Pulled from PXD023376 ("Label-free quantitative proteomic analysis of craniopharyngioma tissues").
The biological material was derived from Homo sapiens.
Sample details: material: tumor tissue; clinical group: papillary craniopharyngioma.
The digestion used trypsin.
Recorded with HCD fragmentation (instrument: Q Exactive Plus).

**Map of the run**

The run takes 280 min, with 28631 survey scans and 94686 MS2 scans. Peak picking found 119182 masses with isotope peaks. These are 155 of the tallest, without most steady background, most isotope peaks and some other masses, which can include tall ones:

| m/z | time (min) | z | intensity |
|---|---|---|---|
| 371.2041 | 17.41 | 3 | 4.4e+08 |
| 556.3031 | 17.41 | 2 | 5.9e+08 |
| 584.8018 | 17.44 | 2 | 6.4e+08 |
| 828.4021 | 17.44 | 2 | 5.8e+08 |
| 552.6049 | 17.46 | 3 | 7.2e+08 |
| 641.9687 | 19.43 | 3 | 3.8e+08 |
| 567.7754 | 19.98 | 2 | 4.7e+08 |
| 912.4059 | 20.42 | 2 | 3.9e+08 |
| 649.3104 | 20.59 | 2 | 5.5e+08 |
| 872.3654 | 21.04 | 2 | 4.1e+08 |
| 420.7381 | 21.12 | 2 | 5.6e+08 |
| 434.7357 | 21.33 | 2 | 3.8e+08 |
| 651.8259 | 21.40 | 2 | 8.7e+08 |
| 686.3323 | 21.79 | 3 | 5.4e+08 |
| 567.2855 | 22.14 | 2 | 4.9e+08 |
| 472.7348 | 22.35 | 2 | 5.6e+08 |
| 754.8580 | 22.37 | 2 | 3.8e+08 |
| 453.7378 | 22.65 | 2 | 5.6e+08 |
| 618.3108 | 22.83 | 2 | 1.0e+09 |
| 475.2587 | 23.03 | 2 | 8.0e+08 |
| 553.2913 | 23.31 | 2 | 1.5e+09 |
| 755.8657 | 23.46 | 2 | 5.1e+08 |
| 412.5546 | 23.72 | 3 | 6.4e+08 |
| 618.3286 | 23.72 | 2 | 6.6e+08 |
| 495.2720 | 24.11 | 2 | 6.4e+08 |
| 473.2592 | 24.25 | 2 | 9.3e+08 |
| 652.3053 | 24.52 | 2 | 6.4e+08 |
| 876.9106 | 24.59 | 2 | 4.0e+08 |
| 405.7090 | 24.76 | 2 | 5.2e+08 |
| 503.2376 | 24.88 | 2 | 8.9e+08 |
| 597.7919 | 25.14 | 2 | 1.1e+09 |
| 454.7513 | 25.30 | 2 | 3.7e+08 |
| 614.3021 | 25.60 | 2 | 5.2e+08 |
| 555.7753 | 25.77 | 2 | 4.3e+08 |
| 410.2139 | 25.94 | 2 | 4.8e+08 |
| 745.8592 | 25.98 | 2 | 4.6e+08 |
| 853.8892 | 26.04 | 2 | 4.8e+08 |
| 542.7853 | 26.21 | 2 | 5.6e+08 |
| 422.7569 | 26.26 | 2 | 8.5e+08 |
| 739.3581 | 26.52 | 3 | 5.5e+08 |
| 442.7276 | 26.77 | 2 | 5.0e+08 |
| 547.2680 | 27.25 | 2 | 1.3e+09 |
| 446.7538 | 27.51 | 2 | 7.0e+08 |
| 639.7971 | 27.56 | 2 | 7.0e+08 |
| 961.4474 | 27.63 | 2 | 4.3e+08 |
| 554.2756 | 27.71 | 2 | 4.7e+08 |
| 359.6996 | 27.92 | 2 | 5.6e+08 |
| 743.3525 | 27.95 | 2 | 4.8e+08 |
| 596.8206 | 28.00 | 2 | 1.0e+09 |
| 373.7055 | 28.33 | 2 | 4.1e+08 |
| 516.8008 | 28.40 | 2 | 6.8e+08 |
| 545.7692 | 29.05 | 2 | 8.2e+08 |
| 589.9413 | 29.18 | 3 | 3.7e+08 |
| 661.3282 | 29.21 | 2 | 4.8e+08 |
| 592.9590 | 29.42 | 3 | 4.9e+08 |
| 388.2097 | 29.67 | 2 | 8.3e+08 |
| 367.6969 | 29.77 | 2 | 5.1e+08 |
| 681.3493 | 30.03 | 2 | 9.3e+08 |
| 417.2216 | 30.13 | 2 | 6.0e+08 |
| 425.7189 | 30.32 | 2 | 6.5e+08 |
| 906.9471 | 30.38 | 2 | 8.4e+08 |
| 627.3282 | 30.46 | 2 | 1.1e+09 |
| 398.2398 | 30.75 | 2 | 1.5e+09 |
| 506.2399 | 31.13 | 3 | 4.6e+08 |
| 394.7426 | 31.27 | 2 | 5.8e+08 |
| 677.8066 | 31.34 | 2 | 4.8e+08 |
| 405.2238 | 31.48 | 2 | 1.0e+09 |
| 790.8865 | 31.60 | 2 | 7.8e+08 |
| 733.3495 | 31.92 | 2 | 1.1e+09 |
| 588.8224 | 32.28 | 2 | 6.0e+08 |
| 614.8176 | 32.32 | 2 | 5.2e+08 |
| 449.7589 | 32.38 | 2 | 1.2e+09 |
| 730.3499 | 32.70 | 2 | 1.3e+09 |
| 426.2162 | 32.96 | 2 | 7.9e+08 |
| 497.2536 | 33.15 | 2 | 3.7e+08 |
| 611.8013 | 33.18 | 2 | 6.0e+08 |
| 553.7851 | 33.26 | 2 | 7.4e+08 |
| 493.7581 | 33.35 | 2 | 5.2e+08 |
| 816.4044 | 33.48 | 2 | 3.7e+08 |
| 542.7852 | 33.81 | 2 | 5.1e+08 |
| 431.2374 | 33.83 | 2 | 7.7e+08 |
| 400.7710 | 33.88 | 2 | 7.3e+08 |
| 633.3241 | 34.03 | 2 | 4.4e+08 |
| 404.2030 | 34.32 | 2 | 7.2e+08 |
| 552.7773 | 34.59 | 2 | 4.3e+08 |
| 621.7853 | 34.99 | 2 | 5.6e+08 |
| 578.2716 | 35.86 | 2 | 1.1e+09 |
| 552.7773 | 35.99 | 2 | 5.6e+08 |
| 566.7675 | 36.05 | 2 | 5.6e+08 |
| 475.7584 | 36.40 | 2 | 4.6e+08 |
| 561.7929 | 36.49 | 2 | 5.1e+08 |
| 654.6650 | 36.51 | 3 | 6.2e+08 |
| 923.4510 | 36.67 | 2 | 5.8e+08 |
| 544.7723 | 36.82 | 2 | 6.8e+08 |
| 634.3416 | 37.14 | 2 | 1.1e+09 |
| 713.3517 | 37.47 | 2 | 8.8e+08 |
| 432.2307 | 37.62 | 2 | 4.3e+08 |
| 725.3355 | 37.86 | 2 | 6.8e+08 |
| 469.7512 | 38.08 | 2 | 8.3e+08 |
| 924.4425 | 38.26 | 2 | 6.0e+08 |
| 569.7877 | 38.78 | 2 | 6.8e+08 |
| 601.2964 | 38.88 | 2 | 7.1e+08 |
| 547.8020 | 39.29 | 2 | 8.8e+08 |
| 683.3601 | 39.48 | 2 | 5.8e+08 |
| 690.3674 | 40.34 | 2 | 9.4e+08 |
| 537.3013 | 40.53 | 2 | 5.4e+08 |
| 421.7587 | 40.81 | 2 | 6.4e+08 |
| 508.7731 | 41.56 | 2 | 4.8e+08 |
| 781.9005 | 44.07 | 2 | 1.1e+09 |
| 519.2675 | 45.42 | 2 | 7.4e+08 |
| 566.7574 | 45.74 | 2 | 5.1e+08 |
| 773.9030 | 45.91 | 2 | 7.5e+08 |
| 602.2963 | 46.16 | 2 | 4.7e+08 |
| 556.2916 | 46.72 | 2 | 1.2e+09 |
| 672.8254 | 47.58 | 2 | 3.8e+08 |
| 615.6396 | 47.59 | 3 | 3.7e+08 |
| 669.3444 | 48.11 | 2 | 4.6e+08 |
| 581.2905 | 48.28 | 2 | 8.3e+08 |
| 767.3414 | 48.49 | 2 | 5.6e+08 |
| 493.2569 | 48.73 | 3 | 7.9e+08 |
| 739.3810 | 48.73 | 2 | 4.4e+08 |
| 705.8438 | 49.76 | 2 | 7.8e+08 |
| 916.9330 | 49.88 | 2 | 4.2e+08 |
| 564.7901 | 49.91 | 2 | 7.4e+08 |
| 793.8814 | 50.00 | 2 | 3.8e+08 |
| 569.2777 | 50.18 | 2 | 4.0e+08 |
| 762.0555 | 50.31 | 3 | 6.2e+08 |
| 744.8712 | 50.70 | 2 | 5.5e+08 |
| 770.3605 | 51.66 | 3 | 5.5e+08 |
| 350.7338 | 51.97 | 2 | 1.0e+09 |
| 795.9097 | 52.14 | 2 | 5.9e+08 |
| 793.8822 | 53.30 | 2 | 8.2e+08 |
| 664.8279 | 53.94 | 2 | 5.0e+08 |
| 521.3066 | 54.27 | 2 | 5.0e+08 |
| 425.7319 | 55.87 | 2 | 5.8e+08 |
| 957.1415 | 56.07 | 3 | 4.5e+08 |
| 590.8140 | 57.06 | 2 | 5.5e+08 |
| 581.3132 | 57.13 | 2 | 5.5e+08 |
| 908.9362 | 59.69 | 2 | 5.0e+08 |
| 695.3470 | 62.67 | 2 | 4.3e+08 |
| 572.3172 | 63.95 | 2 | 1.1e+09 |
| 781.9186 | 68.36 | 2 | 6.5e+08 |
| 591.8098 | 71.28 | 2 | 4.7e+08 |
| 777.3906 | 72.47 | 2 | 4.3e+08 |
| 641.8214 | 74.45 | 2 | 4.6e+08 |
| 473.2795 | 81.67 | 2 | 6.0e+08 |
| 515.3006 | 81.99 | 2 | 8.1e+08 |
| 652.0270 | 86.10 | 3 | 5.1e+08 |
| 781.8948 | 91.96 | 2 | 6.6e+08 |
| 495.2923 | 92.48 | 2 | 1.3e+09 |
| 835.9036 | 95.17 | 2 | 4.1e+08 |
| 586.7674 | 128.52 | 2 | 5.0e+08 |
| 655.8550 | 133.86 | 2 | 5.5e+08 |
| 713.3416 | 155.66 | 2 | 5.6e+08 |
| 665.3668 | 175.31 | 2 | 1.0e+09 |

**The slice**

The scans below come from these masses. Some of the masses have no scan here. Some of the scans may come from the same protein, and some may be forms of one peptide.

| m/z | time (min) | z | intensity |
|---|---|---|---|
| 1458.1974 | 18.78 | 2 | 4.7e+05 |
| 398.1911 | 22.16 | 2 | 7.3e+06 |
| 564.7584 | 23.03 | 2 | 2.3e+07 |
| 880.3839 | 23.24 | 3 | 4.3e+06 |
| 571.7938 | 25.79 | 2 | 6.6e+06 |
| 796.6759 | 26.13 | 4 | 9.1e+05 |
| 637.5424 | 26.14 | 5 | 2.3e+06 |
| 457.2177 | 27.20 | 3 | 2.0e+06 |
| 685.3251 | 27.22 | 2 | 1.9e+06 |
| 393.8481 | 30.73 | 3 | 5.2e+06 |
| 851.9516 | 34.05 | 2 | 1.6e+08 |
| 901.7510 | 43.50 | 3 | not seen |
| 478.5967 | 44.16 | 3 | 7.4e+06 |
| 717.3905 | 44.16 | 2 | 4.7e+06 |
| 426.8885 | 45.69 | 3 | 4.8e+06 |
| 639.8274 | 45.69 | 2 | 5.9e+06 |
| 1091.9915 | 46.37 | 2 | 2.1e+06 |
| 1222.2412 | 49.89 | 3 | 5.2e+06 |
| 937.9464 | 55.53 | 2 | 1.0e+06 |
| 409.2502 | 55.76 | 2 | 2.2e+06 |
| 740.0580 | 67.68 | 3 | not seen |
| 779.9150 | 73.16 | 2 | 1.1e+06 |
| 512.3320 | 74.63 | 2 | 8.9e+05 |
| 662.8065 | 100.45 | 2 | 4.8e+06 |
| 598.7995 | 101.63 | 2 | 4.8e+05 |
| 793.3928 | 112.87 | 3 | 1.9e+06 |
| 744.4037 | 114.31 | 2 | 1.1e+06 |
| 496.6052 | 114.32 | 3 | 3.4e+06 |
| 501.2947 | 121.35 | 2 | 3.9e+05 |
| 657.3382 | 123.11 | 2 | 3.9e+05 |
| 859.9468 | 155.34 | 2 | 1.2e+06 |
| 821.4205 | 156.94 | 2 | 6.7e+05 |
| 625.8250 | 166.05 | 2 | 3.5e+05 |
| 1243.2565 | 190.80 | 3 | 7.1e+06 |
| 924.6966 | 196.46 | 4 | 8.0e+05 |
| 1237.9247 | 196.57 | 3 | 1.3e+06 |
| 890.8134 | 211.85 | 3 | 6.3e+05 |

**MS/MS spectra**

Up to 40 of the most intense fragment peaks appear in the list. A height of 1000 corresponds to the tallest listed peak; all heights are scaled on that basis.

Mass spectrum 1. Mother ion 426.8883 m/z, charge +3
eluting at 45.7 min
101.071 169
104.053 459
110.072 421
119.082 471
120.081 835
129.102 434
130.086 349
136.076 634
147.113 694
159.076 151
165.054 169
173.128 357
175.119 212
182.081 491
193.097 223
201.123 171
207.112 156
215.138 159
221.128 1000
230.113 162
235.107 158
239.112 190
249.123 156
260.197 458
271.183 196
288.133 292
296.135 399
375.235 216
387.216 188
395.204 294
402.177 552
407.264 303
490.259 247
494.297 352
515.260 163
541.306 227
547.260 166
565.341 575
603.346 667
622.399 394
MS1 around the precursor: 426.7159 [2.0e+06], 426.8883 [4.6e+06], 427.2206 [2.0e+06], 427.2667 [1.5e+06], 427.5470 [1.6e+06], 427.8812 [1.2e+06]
Matched peaks: 147.113 -> y1 +K, 260.197 -> y2 +L, 407.264 -> y3 +F, 494.297 -> y4 +S, 159.076 -> b2 +AS, 296.135 -> b3 +H, 395.204 -> b4 +V, 129.102 -> y1-H2O, 130.086 -> y1-NH3, 104.053 -> imm M, 110.072 -> imm H, 120.081 -> imm F
Peptide matches:
- ASHVSTMASFLK (confidence 99%)

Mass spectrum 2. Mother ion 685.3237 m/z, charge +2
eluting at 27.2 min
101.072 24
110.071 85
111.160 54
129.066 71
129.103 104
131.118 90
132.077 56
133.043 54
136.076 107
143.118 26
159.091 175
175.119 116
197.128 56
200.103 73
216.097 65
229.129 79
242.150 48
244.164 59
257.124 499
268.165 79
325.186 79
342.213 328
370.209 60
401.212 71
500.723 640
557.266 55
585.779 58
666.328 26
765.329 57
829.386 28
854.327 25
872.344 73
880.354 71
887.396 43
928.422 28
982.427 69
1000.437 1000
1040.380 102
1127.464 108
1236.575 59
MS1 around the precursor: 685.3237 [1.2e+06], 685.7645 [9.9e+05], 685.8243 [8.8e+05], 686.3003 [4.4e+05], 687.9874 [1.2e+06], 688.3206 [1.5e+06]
Matched peaks: 175.119 -> y1 +R, 1000.437 -> y7, 500.723 -> y7++, 557.266 -> y8++ +I, 585.779 -> y9++ +G, 200.103 -> b2 +QA, 257.124 -> b3 +G, 370.209 -> b4 +I, 101.072 -> a1, 229.129 -> a3, 342.213 -> a4, 129.066 -> int AG, 242.150 -> int IQ, 133.043 -> imm C(cam), 136.076 -> imm Y
Peptide matches:
- QAGIQM[Oxidation]YLC[Carbamidomethyl]NR (confidence 70%)

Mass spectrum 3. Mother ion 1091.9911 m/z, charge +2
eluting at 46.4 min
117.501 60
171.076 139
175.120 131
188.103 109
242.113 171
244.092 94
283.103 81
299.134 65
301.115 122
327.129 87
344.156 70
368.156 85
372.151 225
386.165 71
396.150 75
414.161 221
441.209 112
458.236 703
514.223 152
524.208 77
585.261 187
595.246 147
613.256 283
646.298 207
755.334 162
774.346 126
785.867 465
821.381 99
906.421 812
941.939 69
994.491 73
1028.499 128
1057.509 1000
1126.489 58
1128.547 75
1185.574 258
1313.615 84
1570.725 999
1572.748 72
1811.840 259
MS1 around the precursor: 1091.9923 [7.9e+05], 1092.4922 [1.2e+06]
Matched peaks: 175.120 -> y1 +R, 458.236 -> y4 +PGE, 646.298 -> y6 +GM, 774.346 -> y7 +Q, 1057.509 -> y10 +P[Oxidation]GL, 1128.547 -> y11 +A, 1185.574 -> y12 +G, 1313.615 -> y13 +Q, 1570.725 -> y16 +P[Oxidation]GS, 785.867 -> y16++, 821.381 -> y17++ +A, 1811.840 -> y19 +P[Oxidation]G, 906.421 -> y19++, 941.939 -> y20++ +A, 244.092 -> b3 +GDA, 301.115 -> b4 +G, 372.151 -> b5 +A, 613.256 -> b8 +P[Oxidation]GA, 1126.489 -> b14, 344.156 -> y3-NH3, 441.209 -> y4-NH3, 283.103 -> b4-H2O, 524.208 -> b7-H2O, 595.246 -> b8-H2O, 585.261 -> a8, 171.076 -> int P[Oxidation]G, 242.113 -> int GAP[Oxidation], 299.134 -> int GAP[Oxidation]G, 386.165 -> int P[Oxidation]GSQ, 514.223 -> int P[Oxidation]GSQGA
Peptide matches:
- GDAGAP[Oxidation]GAP[Oxidation]GSQGAP[Oxidation]GLQGMPGER (confidence 75%)

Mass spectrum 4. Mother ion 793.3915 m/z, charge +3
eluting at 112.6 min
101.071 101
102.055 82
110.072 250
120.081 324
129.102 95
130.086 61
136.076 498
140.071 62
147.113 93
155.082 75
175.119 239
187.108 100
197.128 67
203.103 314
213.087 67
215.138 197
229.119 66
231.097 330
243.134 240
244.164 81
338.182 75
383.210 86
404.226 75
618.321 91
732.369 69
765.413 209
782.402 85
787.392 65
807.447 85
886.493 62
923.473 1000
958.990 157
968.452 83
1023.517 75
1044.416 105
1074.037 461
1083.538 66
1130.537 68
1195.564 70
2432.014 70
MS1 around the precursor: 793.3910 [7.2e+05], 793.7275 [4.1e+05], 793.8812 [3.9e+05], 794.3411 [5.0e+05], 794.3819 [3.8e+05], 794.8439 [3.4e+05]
Matched peaks: 175.119 -> y1 +R, 618.321 -> y11++, 732.369 -> y13++ +VE, 923.473 -> y16++ +PWV, 958.990 -> y17++ +A, 1023.517 -> y18++ +E, 1074.037 -> y19++ +T, 231.097 -> b2 +TE, 213.087 -> b2-H2O, 203.103 -> a2, 229.119 -> int VE, 383.210 -> int PWV, 102.055 -> imm E
Peptide matches:
- TETEAPWVVEGSRPPEGWPPR via the M+1 peak (confidence 90%)

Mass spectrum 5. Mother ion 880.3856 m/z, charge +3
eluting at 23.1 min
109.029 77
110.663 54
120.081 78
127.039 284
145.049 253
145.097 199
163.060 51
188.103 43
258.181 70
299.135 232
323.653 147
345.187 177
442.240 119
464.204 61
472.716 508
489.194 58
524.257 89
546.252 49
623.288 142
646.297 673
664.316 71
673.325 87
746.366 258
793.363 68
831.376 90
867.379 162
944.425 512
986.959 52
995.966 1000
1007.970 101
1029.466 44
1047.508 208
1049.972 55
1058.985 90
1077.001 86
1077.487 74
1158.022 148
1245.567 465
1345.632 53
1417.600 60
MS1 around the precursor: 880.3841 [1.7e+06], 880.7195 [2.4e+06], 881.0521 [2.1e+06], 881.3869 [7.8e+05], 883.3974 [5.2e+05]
Matched peaks: 995.966 -> y18++, 986.959 -> y18-H2O++
Peptide matches:
- QC[Carbamidomethyl]PTC[Carbamidomethyl]VQPLGTC[Carbamidomethyl]SSGSPRMTC[Carbamidomethyl]PR via the M+2 peak (confidence 55%)

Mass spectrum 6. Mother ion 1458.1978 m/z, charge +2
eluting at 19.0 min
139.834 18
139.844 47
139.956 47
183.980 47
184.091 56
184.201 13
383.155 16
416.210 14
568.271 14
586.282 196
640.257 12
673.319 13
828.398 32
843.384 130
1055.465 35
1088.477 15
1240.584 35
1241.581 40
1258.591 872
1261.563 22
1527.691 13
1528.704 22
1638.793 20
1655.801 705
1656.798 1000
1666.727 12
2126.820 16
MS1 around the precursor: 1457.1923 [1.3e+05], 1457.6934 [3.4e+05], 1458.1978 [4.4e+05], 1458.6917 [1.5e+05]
Matched peaks: no ion series assigned
Peptide matches: none found

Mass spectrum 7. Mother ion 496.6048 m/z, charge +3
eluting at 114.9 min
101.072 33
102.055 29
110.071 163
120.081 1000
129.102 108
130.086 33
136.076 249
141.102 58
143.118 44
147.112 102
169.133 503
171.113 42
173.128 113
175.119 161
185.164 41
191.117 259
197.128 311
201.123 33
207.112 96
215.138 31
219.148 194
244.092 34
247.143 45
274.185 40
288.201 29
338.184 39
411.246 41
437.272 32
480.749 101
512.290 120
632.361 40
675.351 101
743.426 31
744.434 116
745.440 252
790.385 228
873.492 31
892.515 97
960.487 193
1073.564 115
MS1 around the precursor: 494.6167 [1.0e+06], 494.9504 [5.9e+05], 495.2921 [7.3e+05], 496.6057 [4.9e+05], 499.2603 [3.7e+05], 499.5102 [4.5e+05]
Matched peaks: 175.119 -> y1 +R, 274.185 -> y2 +V, 411.246 -> y3 +H, 512.290 -> y4 +T, 675.351 -> y5 +Y, 338.184 -> y5++, 790.385 -> y6 +D, 960.487 -> y8 +GI, 480.749 -> y8++, 1073.564 -> y9 +L, 191.117 -> a2, 143.118 -> int LG-CO, 169.133 -> int PV-CO, 171.113 -> int LG, 197.128 -> int PV, 110.071 -> imm H, 120.081 -> imm F, 136.076 -> imm Y
Peptide matches:
- AFPVLGIDYTHVR (confidence 99%)

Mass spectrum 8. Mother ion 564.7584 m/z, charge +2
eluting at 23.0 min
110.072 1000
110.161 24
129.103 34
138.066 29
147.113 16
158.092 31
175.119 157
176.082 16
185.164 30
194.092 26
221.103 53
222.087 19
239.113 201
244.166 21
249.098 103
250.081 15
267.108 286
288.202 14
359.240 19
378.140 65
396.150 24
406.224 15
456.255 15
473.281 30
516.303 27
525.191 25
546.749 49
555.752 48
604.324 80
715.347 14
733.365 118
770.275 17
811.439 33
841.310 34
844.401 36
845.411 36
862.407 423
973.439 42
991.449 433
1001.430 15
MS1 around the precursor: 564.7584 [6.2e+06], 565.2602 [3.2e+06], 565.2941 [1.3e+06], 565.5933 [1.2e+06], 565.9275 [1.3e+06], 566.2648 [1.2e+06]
Matched peaks: 175.119 -> y1 +R, 288.202 -> y2 +L, 844.401 -> y7, 991.449 -> y8 +M[Oxidation], 841.310 -> b7, 158.092 -> y1-NH3, 973.439 -> y8-H2O, 221.103 -> b2-CH4SO, 555.752 -> parent-H2O++, 110.072 -> imm H, 845.411 -> y7 iso1
Peptide matches:
- HM[Oxidation]NSMSHLR (confidence 50%)
- HMNSM[Oxidation]SHLR (confidence 35%)
The fragments leave the site open.

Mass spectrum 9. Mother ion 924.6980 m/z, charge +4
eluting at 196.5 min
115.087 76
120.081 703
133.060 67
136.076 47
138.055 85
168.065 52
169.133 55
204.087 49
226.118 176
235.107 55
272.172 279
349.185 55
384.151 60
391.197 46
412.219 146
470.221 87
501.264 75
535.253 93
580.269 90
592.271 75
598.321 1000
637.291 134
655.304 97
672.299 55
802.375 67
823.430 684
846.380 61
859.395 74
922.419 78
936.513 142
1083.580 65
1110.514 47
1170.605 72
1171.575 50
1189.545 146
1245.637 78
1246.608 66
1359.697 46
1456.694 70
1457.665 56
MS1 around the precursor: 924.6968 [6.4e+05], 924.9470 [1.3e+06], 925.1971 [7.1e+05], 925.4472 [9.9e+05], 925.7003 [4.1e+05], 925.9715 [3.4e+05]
Matched peaks: 501.264 -> y4, 598.321 -> y5 +P, 823.430 -> y7 +PQ, 412.219 -> y7++, 936.513 -> y8 +L, 1083.580 -> y9 +F, 1170.605 -> y10 +S, 655.304 -> b8, 922.419 -> b11 +PP[Oxidation]G, 1189.545 -> b14 +PP[Oxidation]G, 384.151 -> b5-H2O, 580.269 -> b7-H2O, 637.291 -> b8-H2O, 226.118 -> int PQ, 235.107 -> int FS, 349.185 -> int PPGP, 535.253 -> int PP[Oxidation]GPP[Oxidation]G, 120.081 -> imm F
Peptide matches:
- TGDAGPVGPP[Oxidation]GPP[Oxidation]GPP[Oxidation]GPPGPPSAGFDFSFLPQPPQEK (confidence 35%)

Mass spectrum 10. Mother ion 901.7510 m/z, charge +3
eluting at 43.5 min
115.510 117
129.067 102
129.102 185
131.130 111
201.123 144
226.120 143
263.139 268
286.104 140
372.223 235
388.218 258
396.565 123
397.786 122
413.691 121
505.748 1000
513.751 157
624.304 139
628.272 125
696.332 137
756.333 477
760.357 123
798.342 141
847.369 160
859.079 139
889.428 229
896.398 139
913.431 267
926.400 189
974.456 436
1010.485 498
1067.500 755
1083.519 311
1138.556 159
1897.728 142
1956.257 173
Matched peaks: 388.218 -> y4, 913.431 -> y10, 1010.485 -> y11 +P, 505.748 -> y11++, 1067.500 -> y12 +G, 1138.556 -> y13 +A, 889.428 -> y20++, 974.456 -> y22++ +P[Oxidation]G, 129.067 -> b2 +GA, 756.333 -> b8, 926.400 -> b10 +P[Oxidation]G, 847.369 -> b19++, 129.102 -> y1-H2O, 201.123 -> y2-NH3, 896.398 -> y10-NH3, 226.120 -> int GPA, 286.104 -> int P[Oxidation]GD, 628.272 -> int P[Oxidation]GDRGE
Peptide matches:
- GAP[Oxidation]GDRGEP[Oxidation]GPP[Oxidation]GPAGFAGPPGADGQP[Oxidation]GAK (confidence 15%)
- GAP[Oxidation]GDRGEP[Oxidation]GPP[Oxidation]GPAGFAGPP[Oxidation]GADGQPGAK (confidence 15%)
The fragments leave the site open.

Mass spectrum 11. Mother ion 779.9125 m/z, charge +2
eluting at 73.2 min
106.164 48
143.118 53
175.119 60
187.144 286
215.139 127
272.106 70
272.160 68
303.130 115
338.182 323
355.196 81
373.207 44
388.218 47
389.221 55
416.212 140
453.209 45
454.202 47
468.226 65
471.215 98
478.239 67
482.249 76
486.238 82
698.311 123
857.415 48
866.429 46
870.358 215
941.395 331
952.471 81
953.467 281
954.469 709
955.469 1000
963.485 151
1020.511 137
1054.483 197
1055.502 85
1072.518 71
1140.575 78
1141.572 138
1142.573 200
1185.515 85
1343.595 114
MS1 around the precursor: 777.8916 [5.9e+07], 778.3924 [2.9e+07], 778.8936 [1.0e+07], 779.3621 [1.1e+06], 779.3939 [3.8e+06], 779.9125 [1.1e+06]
Matched peaks: 416.212 -> y4, 866.429 -> y10, 963.485 -> y11 +P, 482.249 -> y11++, 1020.511 -> y12 +G, 272.160 -> b3 +GLT, 143.118 -> a2
Peptide matches:
- GLTGPIGPPGPAGAPGDK (confidence 90%)

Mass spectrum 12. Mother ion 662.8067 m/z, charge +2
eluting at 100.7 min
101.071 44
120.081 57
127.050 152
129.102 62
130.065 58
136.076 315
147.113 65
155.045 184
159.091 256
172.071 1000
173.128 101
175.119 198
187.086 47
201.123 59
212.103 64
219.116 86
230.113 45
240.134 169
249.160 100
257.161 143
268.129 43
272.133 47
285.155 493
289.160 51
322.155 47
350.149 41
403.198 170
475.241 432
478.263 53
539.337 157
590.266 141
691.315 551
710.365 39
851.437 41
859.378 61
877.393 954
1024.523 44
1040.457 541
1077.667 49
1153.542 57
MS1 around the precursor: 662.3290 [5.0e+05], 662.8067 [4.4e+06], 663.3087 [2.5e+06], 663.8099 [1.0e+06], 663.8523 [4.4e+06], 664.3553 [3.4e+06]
Matched peaks: 175.119 -> y1 +R, 289.160 -> y2 +N, 475.241 -> y3 +W, 590.266 -> y4 +D, 691.315 -> y5 +T, 877.393 -> y6 +W, 1040.457 -> y7 +Y, 1153.542 -> y8 +L, 172.071 -> b2 +GN, 285.155 -> b3 +L, 272.133 -> y2-NH3, 859.378 -> y6-H2O, 155.045 -> b2-NH3, 268.129 -> b3-NH3, 257.161 -> a3, 322.155 -> int YW-CO, 350.149 -> int YW, 136.076 -> imm Y, 159.091 -> imm W
Peptide matches:
- GNLYWTDWNR (confidence 99%)

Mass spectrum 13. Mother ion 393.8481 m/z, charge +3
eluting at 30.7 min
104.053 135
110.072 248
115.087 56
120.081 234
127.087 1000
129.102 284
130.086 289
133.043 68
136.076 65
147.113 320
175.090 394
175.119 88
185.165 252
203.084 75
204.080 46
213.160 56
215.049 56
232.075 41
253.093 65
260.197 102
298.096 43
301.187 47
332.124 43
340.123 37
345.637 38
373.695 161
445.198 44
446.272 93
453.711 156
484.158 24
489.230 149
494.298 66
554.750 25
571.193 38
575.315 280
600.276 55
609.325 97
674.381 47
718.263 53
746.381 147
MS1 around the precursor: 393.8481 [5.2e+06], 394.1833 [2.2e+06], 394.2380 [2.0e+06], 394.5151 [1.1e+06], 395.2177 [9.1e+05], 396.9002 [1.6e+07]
Matched peaks: 147.113 -> y1 +K, 260.197 -> y2 +L, 494.298 -> y4 +SF, 609.325 -> y5 +D, 746.381 -> y6 +H, 373.695 -> y6++, 453.711 -> y7++ +C[Carbamidomethyl], 489.230 -> y8++ +A, 554.750 -> y9++ +M, 203.084 -> b2 +AM, 129.102 -> y1-H2O, 130.086 -> y1-NH3, 445.198 -> y7-NH3++, 175.090 -> a2, 204.080 -> int AC[Carbamidomethyl]-CO, 232.075 -> int AC[Carbamidomethyl], 253.093 -> int HD, 298.096 -> int C[Carbamidomethyl]H, 340.123 -> int HDS, 484.158 -> int AC[Carbamidomethyl]HD, 104.053 -> imm M, 110.072 -> imm H, 120.081 -> imm F, 133.043 -> imm C(cam)
Peptide matches:
- AMAC[Carbamidomethyl]HDSFLK (confidence 99%)

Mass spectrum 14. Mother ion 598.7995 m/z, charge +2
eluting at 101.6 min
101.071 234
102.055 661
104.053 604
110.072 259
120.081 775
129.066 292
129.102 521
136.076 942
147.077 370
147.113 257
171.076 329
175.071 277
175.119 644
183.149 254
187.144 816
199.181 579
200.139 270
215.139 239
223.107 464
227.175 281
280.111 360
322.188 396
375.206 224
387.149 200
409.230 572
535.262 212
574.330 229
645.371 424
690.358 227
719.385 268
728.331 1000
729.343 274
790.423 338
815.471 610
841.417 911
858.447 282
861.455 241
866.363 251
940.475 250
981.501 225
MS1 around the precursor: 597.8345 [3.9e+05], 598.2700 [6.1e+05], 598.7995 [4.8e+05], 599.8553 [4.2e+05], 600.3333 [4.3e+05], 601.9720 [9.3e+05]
Matched peaks: 175.119 -> y1 +R, 535.262 -> y5, 719.385 -> y7 +AL, 790.423 -> y8 +A, 861.455 -> y9 +A, 104.053 -> imm M, 120.081 -> imm F
Peptide matches:
- FGMAAALAGTMR (confidence 90%)

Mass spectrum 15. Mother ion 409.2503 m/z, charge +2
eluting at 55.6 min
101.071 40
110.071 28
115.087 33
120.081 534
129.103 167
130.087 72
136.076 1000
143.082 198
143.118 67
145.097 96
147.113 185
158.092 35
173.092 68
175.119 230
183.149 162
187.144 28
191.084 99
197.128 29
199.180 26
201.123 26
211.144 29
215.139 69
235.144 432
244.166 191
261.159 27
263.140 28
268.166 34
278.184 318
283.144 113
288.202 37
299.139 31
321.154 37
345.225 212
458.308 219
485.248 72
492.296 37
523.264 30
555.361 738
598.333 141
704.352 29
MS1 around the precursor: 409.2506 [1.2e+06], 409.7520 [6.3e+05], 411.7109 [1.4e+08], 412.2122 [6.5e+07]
Matched peaks: 175.119 -> y1 +R, 288.202 -> y2 +L, 345.225 -> y3 +G, 458.308 -> y4 +L, 555.361 -> y5 +P, 278.184 -> y5++, 263.140 -> b2 +VY, 158.092 -> y1-NH3, 235.144 -> a2, 183.149 -> int PL-CO, 211.144 -> int PL, 268.166 -> int PLG, 136.076 -> imm Y
Peptide matches:
- VYPLGLR (confidence 99%)

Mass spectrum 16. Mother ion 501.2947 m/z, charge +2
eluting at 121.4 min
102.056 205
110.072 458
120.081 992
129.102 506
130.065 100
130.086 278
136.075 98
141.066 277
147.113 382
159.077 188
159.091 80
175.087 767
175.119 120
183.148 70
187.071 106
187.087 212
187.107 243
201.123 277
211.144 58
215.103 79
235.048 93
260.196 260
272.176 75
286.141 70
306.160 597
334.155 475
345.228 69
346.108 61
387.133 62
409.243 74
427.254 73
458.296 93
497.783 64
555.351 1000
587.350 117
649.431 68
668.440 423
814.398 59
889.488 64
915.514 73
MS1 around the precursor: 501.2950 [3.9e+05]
Matched peaks: 147.113 -> y1 +K, 260.196 -> y2 +I, 458.296 -> y4 +PT, 555.351 -> y5 +P, 668.440 -> y6 +L, 334.155 -> b2 +FW, 129.102 -> y1-H2O, 130.086 -> y1-NH3, 306.160 -> a2, 183.148 -> int LP-CO, 211.144 -> int LP, 409.243 -> int LPPT, 120.081 -> imm F, 159.091 -> imm W
Peptide matches:
- FWLPPTIK (confidence 99%)

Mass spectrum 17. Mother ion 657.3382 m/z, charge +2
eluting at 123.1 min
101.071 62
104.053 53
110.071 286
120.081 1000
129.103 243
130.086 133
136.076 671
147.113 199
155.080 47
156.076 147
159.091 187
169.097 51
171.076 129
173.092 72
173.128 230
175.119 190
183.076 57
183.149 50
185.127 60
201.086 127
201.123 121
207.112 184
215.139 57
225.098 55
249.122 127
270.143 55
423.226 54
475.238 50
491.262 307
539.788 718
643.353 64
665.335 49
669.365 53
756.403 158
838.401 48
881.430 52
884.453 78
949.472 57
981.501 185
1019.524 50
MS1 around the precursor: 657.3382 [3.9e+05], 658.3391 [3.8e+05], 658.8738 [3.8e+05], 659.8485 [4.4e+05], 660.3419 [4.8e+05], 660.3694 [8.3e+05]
Matched peaks: 175.119 -> y1 +R, 669.365 -> y5, 756.403 -> y6 +S, 884.453 -> y7 +Q, 981.501 -> y8 +P, 491.262 -> y8++, 539.788 -> y9++ +P, 207.112 -> a2, 173.128 -> int VT-CO, 201.123 -> int VT, 249.122 -> int TF, 101.071 -> imm Q, 120.081 -> imm F
Peptide matches:
- SFPPQSFVTFR via the M+1 peak (confidence 99%)

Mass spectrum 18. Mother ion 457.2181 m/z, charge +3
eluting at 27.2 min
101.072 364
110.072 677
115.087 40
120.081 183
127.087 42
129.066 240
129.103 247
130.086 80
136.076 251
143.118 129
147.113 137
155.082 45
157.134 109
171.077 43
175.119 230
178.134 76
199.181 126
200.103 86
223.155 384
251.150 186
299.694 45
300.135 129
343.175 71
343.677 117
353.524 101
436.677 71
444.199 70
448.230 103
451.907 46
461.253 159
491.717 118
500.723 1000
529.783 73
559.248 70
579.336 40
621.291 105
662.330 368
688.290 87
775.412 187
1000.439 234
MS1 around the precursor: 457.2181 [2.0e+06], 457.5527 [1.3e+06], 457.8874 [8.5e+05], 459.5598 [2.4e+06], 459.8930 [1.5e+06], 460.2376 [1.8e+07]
Matched peaks: 175.119 -> y1 +R, 1000.439 -> y7, 500.723 -> y7++, 621.291 -> y10++ +AGI, 200.103 -> b2 +QA, 101.072 -> a1, 136.076 -> imm Y
Peptide matches:
- QAGIQM[Oxidation]YLC[Carbamidomethyl]NR (confidence 80%)

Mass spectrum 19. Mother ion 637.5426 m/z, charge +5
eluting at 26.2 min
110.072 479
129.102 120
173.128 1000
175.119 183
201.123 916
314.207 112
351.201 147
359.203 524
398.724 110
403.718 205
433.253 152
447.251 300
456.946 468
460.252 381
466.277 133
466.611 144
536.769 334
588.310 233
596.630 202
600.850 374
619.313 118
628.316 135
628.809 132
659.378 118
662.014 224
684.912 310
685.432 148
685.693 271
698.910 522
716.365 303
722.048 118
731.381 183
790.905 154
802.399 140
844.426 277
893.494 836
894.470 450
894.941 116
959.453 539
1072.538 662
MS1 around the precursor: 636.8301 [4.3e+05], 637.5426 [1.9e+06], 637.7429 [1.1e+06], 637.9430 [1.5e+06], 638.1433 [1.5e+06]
Matched peaks: 175.119 -> y1 +R, 659.378 -> y6, 398.724 -> y7++ +H, 893.494 -> y8 +P, 447.251 -> y8++, 802.399 -> y16++, 596.630 -> y18+++ +PS, 600.850 -> b10++, 433.253 -> b11+++ +P, 698.910 -> b12++ +V, 466.277 -> b12+++, 662.014 -> b19+++, 685.693 -> b20+++ +A, 731.381 -> b21+++ +H, 110.072 -> imm H, 466.611 -> b12+++ iso1
Peptide matches:
- RPVRPHTVEKPVPSSSGGDAHVPHGSQVIR (confidence 90%)

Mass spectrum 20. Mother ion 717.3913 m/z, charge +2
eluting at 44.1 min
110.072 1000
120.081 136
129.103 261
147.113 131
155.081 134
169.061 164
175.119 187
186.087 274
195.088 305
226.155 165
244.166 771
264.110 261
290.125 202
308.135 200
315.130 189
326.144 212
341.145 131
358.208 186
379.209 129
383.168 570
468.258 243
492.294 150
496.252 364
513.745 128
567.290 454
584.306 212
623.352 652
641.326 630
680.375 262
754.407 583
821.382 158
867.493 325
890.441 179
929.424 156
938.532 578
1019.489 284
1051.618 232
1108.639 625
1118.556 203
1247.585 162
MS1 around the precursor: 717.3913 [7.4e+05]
Matched peaks: 147.113 -> y1 +K, 244.166 -> y2 +P, 358.208 -> y3 +N, 584.306 -> y5 +PE, 641.326 -> y6 +G, 754.407 -> y7 +L, 867.493 -> y8 +I, 938.532 -> y9 +A, 1051.618 -> y10 +L, 1108.639 -> y11 +G, 623.352 -> y12++ +H, 326.144 -> b3 +STH, 383.168 -> b4 +G, 496.252 -> b5 +L, 567.290 -> b6 +A, 680.375 -> b7 +I, 129.103 -> y1-H2O, 226.155 -> y2-H2O, 308.135 -> b3-H2O, 468.258 -> a5, 155.081 -> int GP, 195.088 -> int HG, 341.145 -> int PEN, 379.209 -> int HGLA, 110.072 -> imm H
Peptide matches:
- STHGLAILGPENPK (confidence 99%)

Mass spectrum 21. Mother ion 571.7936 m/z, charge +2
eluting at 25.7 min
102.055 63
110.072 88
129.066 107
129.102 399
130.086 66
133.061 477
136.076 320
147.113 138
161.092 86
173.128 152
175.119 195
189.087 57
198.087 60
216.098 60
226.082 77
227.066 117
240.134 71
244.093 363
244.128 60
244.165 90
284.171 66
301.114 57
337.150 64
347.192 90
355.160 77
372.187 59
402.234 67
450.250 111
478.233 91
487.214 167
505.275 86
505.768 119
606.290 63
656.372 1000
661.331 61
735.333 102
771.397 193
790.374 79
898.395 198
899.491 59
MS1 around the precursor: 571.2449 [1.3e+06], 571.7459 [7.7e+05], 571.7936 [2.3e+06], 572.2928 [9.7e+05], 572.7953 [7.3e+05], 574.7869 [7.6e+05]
Matched peaks: 175.119 -> y1 +R, 656.372 -> y6, 771.397 -> y7 +D, 899.491 -> y8 +K, 450.250 -> y8++, 244.093 -> b2 +N[Deamidated]Q, 372.187 -> b3 +K, 487.214 -> b4 +D, 505.275 -> y9-H2O++, 505.768 -> y9-NH3++, 226.082 -> b2-H2O, 227.066 -> b2-NH3, 355.160 -> b3-NH3, 216.098 -> a2, 244.128 -> int KD
Peptide matches:
- N[Deamidated]QKDPGVLDR (confidence 65%)
- NQ[Deamidated]KDPGVLDR (confidence 15%)
The fragments leave the site open.

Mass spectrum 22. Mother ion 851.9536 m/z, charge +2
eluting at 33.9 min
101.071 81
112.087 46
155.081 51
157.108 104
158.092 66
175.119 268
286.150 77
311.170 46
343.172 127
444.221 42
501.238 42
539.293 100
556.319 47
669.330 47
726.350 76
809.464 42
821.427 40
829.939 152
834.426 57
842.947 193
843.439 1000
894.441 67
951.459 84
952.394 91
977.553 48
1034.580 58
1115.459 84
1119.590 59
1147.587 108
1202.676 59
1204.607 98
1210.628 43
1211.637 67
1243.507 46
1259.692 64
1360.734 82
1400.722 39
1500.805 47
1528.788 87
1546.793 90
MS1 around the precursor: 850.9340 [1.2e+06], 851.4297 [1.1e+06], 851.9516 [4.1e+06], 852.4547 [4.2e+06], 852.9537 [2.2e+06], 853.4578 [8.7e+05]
Matched peaks: 175.119 -> y1 +R, 977.553 -> y9, 726.350 -> b7, 1400.722 -> b13, 1528.788 -> b15 +GA, 157.108 -> y1-H2O, 158.092 -> y1-NH3, 286.150 -> y3-NH3, 343.172 -> y4-NH3, 821.427 -> b8-H2O, 842.947 -> parent-H2O++, 843.439 -> parent-NH3++, 155.081 -> int PG, 112.087 -> imm R-NH3
Peptide matches:
- GRFHGGNLFFLPGGAR (confidence 60%)

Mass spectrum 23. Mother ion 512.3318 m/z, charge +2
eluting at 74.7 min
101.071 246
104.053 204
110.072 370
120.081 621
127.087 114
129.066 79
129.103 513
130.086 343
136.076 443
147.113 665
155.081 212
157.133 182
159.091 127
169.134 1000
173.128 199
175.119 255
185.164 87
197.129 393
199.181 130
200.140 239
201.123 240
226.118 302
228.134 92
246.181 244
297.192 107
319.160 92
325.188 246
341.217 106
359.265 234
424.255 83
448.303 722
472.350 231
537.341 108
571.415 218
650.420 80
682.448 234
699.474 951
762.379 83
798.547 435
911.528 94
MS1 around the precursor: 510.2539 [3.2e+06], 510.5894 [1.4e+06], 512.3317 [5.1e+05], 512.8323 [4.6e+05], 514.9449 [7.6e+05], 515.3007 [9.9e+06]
Matched peaks: 147.113 -> y1 +K, 246.181 -> y2 +V, 359.265 -> y3 +I, 472.350 -> y4 +L, 571.415 -> y5 +V, 699.474 -> y6 +Q, 798.547 -> y7 +V, 448.303 -> y8++ +P, 129.066 -> b2 +AG, 226.118 -> b3 +P, 325.188 -> b4 +V, 129.103 -> y1-H2O, 130.086 -> y1-NH3, 682.448 -> y6-NH3, 101.071 -> a2, 297.192 -> a4, 127.087 -> int GP-CO, 155.081 -> int GP, 169.134 -> int PV-CO, 197.129 -> int PV, 200.140 -> int VQ-CO, 228.134 -> int VQ, 341.217 -> int QVL, 424.255 -> int PVQV, 537.341 -> int PVQVL, 650.420 -> int PVQVLI
Peptide matches:
- AGPVQVLIVK (confidence 99%)

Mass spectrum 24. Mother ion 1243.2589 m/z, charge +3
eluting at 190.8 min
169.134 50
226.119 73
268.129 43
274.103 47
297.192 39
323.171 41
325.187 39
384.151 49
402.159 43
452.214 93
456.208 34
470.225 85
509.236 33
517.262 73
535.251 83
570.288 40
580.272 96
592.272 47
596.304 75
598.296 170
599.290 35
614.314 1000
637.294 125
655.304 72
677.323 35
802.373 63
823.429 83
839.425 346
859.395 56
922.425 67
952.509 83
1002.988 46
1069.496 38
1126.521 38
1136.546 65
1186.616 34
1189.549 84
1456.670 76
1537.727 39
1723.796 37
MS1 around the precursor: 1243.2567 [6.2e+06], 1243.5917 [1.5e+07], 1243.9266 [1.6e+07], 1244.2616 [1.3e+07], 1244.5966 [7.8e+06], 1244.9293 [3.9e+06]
Matched peaks: 823.429 -> y7, 274.103 -> b3 +TGD, 402.159 -> b5 +AG, 655.304 -> b8 +PVG, 384.151 -> b5-H2O, 580.272 -> b7-H2O, 637.294 -> b8-H2O
Peptide matches:
- TGDAGPVGPPGPPGPPGPPGPPSAGFDFS[Phospho]FLPQPPQEK (confidence 45%)

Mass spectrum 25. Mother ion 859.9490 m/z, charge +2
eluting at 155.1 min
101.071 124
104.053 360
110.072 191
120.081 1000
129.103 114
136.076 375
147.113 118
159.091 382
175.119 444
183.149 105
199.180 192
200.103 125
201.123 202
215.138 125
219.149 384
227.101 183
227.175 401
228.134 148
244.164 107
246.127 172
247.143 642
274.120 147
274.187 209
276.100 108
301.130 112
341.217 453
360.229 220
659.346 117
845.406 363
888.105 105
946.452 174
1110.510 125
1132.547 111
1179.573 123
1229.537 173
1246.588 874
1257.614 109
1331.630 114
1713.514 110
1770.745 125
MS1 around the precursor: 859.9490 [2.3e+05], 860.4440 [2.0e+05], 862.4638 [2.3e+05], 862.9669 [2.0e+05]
Matched peaks: 175.119 -> y1 +R, 274.187 -> y2 +V, 659.346 -> y6, 845.406 -> y8 +GE, 946.452 -> y9 +T, 1132.547 -> y10 +W, 1246.588 -> y11 +N, 247.143 -> b2 +FV, 360.229 -> b3 +L, 1229.537 -> y11-NH3, 219.149 -> a2, 199.180 -> int LI-CO, 227.175 -> int LI, 228.134 -> int IN, 301.130 -> int NW, 341.217 -> int LIN, 120.081 -> imm F, 159.091 -> imm W
Peptide matches:
- FVLINWTGEGVNDVR (confidence 99%)

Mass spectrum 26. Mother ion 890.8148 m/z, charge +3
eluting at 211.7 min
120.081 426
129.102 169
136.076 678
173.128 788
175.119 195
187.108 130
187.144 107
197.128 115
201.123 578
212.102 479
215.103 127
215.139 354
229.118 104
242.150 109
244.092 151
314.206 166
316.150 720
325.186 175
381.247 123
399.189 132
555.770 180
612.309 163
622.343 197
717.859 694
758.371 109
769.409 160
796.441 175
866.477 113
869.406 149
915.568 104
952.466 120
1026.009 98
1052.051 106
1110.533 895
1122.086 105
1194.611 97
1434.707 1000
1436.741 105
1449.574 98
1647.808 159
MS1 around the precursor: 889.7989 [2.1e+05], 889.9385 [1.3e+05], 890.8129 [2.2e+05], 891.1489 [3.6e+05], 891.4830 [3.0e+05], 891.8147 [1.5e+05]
Matched peaks: 175.119 -> y1 +R, 622.343 -> y5, 769.409 -> y6 +F, 1110.533 -> y9 +PED, 555.770 -> y9++, 612.309 -> y10++ +L, 1434.707 -> y12 +PN, 717.859 -> y12++, 1647.808 -> y15 +GGV, 201.123 -> b2 +SL, 316.150 -> b3 +D, 173.128 -> a2, 187.144 -> int LT-CO, 197.128 -> int VP, 212.102 -> int PN, 215.139 -> int LT, 229.118 -> int LD, 325.186 -> int PNL, 381.247 -> int GPLL, 120.081 -> imm F
Peptide matches:
- SLDLTGPLLLGGVPNLPEDFPVHNR (confidence 90%)

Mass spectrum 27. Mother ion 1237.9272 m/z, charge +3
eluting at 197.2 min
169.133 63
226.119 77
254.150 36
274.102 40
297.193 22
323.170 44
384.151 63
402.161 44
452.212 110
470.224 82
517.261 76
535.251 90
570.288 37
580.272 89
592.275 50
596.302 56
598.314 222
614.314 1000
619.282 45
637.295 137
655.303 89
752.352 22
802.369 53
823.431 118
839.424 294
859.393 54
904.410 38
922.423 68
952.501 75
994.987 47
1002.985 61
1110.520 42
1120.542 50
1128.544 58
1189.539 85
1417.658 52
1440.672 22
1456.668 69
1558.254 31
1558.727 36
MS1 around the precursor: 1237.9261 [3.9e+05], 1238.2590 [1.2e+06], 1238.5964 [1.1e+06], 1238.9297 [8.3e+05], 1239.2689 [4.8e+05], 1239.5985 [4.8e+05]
Matched peaks: 517.261 -> y4, 614.314 -> y5 +P, 839.424 -> y7 +PQ, 952.501 -> y8 +L, 1002.985 -> y18++, 1128.544 -> y21++ +PPG, 274.102 -> b3 +TGD, 402.161 -> b5 +AG, 655.303 -> b8 +PVG, 752.352 -> b9 +P, 922.423 -> b11 +P[Oxidation]G, 1189.539 -> b14 +PP[Oxidation]G, 1456.668 -> b17 +PP[Oxidation]G, 596.302 -> y5-H2O, 384.151 -> b5-H2O, 580.272 -> b7-H2O, 637.295 -> b8-H2O, 904.410 -> b11-H2O, 226.119 -> int PQ, 254.150 -> int GPV, 323.170 -> int PQP, 535.251 -> int PP[Oxidation]GPP[Oxidation]G
Peptide matches:
- TGDAGPVGPP[Oxidation]GPP[Oxidation]GPP[Oxidation]GPPGPPSAGFDFSFLPQPP[Oxidation]QEK (confidence 35%)

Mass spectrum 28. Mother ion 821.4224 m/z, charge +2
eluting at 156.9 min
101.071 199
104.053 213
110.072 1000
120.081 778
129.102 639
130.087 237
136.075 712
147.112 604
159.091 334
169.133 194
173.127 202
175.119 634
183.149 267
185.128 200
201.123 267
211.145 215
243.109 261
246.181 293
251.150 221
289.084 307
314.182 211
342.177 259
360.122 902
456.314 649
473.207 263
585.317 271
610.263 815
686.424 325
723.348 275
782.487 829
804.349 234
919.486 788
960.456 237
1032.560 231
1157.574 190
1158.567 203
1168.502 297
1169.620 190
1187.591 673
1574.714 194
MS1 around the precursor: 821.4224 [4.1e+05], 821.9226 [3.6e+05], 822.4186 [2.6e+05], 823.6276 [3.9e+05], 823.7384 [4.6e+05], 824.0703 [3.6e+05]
Matched peaks: 147.112 -> y1 +K, 246.181 -> y2 +V, 456.314 -> y4 +PL, 919.486 -> y9, 1032.560 -> y10 +I, 1169.620 -> y11 +H, 585.317 -> y11++, 289.084 -> b2 +[Acetyl]-MD, 360.122 -> b3 +A, 473.207 -> b4 +I, 610.263 -> b5 +H, 723.348 -> b6 +I, 129.102 -> y1-H2O, 130.087 -> y1-NH3, 1168.502 -> b11-H2O, 183.149 -> int PL-CO, 185.128 -> int AI, 211.145 -> int PL, 251.150 -> int IH, 104.053 -> imm M, 110.072 -> imm H
Peptide matches:
- [Acetyl]-MDAIHIGMSSTPLVK (confidence 99%)

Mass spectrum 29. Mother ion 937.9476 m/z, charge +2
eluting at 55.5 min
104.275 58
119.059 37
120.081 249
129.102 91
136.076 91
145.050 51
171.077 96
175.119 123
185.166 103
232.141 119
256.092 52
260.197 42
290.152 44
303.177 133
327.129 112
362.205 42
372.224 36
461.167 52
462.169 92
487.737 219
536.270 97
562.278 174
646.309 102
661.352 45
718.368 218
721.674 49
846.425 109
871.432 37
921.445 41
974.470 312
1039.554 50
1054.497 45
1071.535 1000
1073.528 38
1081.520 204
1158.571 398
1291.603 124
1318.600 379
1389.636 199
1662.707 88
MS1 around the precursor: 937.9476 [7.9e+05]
Matched peaks: 175.119 -> y1 +R, 232.141 -> y2 +G, 303.177 -> y3 +A, 562.278 -> y5 +C[Carbamidomethyl]V, 661.352 -> y6 +V, 718.368 -> y7 +G, 846.425 -> y8 +Q, 974.470 -> y10 +GA, 1071.535 -> y11 +P, 536.270 -> y11++, 1158.571 -> y12 +S, 1318.600 -> y13 +C[Carbamidomethyl], 1389.636 -> y14 +A, 1662.707 -> y17 +DGT, 1054.497 -> y11-NH3, 185.166 -> a2
Peptide matches:
- VLDGTAC[Carbamidomethyl]SPGAQGVC[Carbamidomethyl]VAGR (confidence 99%)

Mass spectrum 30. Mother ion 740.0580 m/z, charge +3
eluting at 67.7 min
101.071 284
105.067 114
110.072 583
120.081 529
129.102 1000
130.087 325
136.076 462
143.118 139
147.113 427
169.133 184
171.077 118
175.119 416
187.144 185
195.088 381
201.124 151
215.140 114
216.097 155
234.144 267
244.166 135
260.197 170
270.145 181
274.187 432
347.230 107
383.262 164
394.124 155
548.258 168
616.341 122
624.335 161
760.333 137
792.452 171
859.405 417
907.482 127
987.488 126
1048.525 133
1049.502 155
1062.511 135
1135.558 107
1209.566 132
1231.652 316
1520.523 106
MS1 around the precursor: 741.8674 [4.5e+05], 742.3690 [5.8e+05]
Matched peaks: 147.113 -> y1 +K, 260.197 -> y2 +I, 792.452 -> y7, 907.482 -> y8 +N[Deamidated], 1231.652 -> y11 +PVQ, 616.341 -> y11++, 195.088 -> b2 +HG, 548.258 -> b6, 760.333 -> b8 +PD, 859.405 -> b9 +V, 987.488 -> b10 +K, 129.102 -> y1-H2O, 130.087 -> y1-NH3, 216.097 -> int SQ, 101.071 -> imm Q, 110.072 -> imm H, 120.081 -> imm F
Peptide matches:
- HGPGQAPDVKPVQN[Deamidated]GSQLFIK (confidence 90%)

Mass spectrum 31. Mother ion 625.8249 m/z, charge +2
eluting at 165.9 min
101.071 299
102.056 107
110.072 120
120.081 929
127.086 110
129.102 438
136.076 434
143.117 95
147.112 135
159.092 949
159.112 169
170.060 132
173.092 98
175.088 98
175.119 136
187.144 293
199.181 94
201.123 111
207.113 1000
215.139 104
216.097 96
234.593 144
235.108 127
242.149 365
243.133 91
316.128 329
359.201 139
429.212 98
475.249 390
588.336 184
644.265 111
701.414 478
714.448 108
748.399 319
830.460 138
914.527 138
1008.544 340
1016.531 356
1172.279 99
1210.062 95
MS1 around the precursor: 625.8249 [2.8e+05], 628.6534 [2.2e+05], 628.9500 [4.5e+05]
Matched peaks: 147.112 -> y1 +K, 475.249 -> y5, 588.336 -> y6 +I, 701.414 -> y7 +L, 830.460 -> y8 +E, 1016.531 -> y9 +W, 235.108 -> b2 +SF, 129.102 -> y1-H2O, 201.123 -> y2-NH3, 207.113 -> a2, 215.139 -> int EL-CO, 243.133 -> int EL, 316.128 -> int WE, 429.212 -> int WEL, 102.056 -> imm E, 120.081 -> imm F, 159.092 -> imm W
Peptide matches:
- SFWELIGEAAK (confidence 99%)

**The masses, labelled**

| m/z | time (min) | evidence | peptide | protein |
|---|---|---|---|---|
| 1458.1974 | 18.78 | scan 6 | not assigned | - |
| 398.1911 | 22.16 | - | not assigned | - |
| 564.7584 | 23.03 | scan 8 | HM[Oxidation]NSMSHLR (site uncertain) | LEMD3 |
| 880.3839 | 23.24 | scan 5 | QC[Carbamidomethyl]PTC[Carbamidomethyl]VQPLGTC[Carbamidomethyl]SSGSPRMTC[Carbamidomethyl]PR via the M+2 peak (uncertain) | CD177, if the peptide is right |
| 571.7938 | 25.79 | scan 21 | N[Deamidated]QKDPGVLDR (uncertain) | S100A11, if the peptide is right |
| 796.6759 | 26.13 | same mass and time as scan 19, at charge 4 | RPVRPHTVEKPVPSSSGGDAHVPHGSQVIR | PITRM1 |
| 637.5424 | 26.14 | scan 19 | RPVRPHTVEKPVPSSSGGDAHVPHGSQVIR | PITRM1 |
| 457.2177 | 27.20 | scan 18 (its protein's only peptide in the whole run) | QAGIQM[Oxidation]YLC[Carbamidomethyl]NR (uncertain) | COLGALT2, if the peptide is right (rests on one peptide) |
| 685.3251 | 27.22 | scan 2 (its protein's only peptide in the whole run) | QAGIQM[Oxidation]YLC[Carbamidomethyl]NR (uncertain) | COLGALT2, if the peptide is right (rests on one peptide) |
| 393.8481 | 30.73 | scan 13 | AMAC[Carbamidomethyl]HDSFLK | S100A11 |
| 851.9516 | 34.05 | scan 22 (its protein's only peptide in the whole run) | GRFHGGNLFFLPGGAR (uncertain) | GFER, if the peptide is right (rests on one peptide) |
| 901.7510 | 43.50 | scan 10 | GAP[Oxidation]GDRGEP[Oxidation]GPP[Oxidation]GPAGFAGPPGADGQP[Oxidation]GAK (only a guess) | COL1A1, if the peptide is right |
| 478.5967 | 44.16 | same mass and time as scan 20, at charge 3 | STHGLAILGPENPK | PITRM1 |
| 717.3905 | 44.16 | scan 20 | STHGLAILGPENPK | PITRM1 |
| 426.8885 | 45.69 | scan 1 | ASHVSTMASFLK | DBNL |
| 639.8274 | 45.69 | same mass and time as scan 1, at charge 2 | ASHVSTMASFLK | DBNL |
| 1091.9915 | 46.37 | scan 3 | GDAGAP[Oxidation]GAP[Oxidation]GSQGAP[Oxidation]GLQGMPGER (uncertain) | COL1A1, if the peptide is right |
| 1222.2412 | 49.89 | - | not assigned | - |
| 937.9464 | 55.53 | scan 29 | VLDGTAC[Carbamidomethyl]SPGAQGVC[Carbamidomethyl]VAGR | ADAMTSL5 |
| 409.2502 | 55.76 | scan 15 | VYPLGLR | PLCD3 |
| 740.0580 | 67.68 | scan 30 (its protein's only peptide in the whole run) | HGPGQAPDVKPVQN[Deamidated]GSQLFIK | PHF2 (rests on one peptide) |
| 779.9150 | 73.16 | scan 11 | GLTGPIGPPGPAGAPGDK | COL1A1 |
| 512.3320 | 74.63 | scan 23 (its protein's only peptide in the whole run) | AGPVQVLIVK | ATL1 (rests on one peptide) |
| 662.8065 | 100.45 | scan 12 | GNLYWTDWNR | NID2 (or a close relative) |
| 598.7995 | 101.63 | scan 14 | FGMAAALAGTMR | ACADVL |
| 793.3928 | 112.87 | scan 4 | TETEAPWVVEGSRPPEGWPPR via the M+1 peak | ABCC3 |
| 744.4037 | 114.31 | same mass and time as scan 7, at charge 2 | AFPVLGIDYTHVR | SLC9A1 |
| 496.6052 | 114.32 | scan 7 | AFPVLGIDYTHVR | SLC9A1 |
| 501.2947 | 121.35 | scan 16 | FWLPPTIK | CERS3 |
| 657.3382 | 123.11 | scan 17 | SFPPQSFVTFR via the M+1 peak | CELSR1 |
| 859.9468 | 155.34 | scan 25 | FVLINWTGEGVNDVR | DBNL |
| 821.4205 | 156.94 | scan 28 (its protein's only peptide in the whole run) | [Acetyl]-MDAIHIGMSSTPLVK | KCNJ15 (rests on one peptide) |
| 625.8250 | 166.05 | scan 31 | SFWELIGEAAK | S100A14 |
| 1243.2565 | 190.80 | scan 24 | TGDAGPVGPPGPPGPPGPPGPPSAGFDFS[Phospho]FLPQPPQEK (only a guess) | COL1A1, if the peptide is right |
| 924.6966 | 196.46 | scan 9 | TGDAGPVGPP[Oxidation]GPP[Oxidation]GPP[Oxidation]GPPGPPSAGFDFSFLPQPPQEK (only a guess) | COL1A1, if the peptide is right |
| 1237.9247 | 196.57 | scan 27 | TGDAGPVGPP[Oxidation]GPP[Oxidation]GPP[Oxidation]GPPGPPSAGFDFSFLPQPP[Oxidation]QEK (only a guess) | COL1A1, if the peptide is right |
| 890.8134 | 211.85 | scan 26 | SLDLTGPLLLGGVPNLPEDFPVHNR | CELSR1 |

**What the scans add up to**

- Scans 1 and 25: 2 peptides of Drebrin-like protein (DBNL, Q9UJU6). These scans cover residues 79-93 and 98-109 of its 430 residues.
- Scans 17 and 26: 2 peptides of Cadherin EGF LAG seven-pass G-type receptor 1 (CELSR1, Q9NYQ6). These scans cover residues 1446-1456 and 1591-1615 of its 3014 residues.
- Scans 19 and 20: 2 peptides of Presequence protease, mitochondrial (PITRM1, Q5JRX3). These scans cover residues 811-840 and 1014-1027 of its 1037 residues.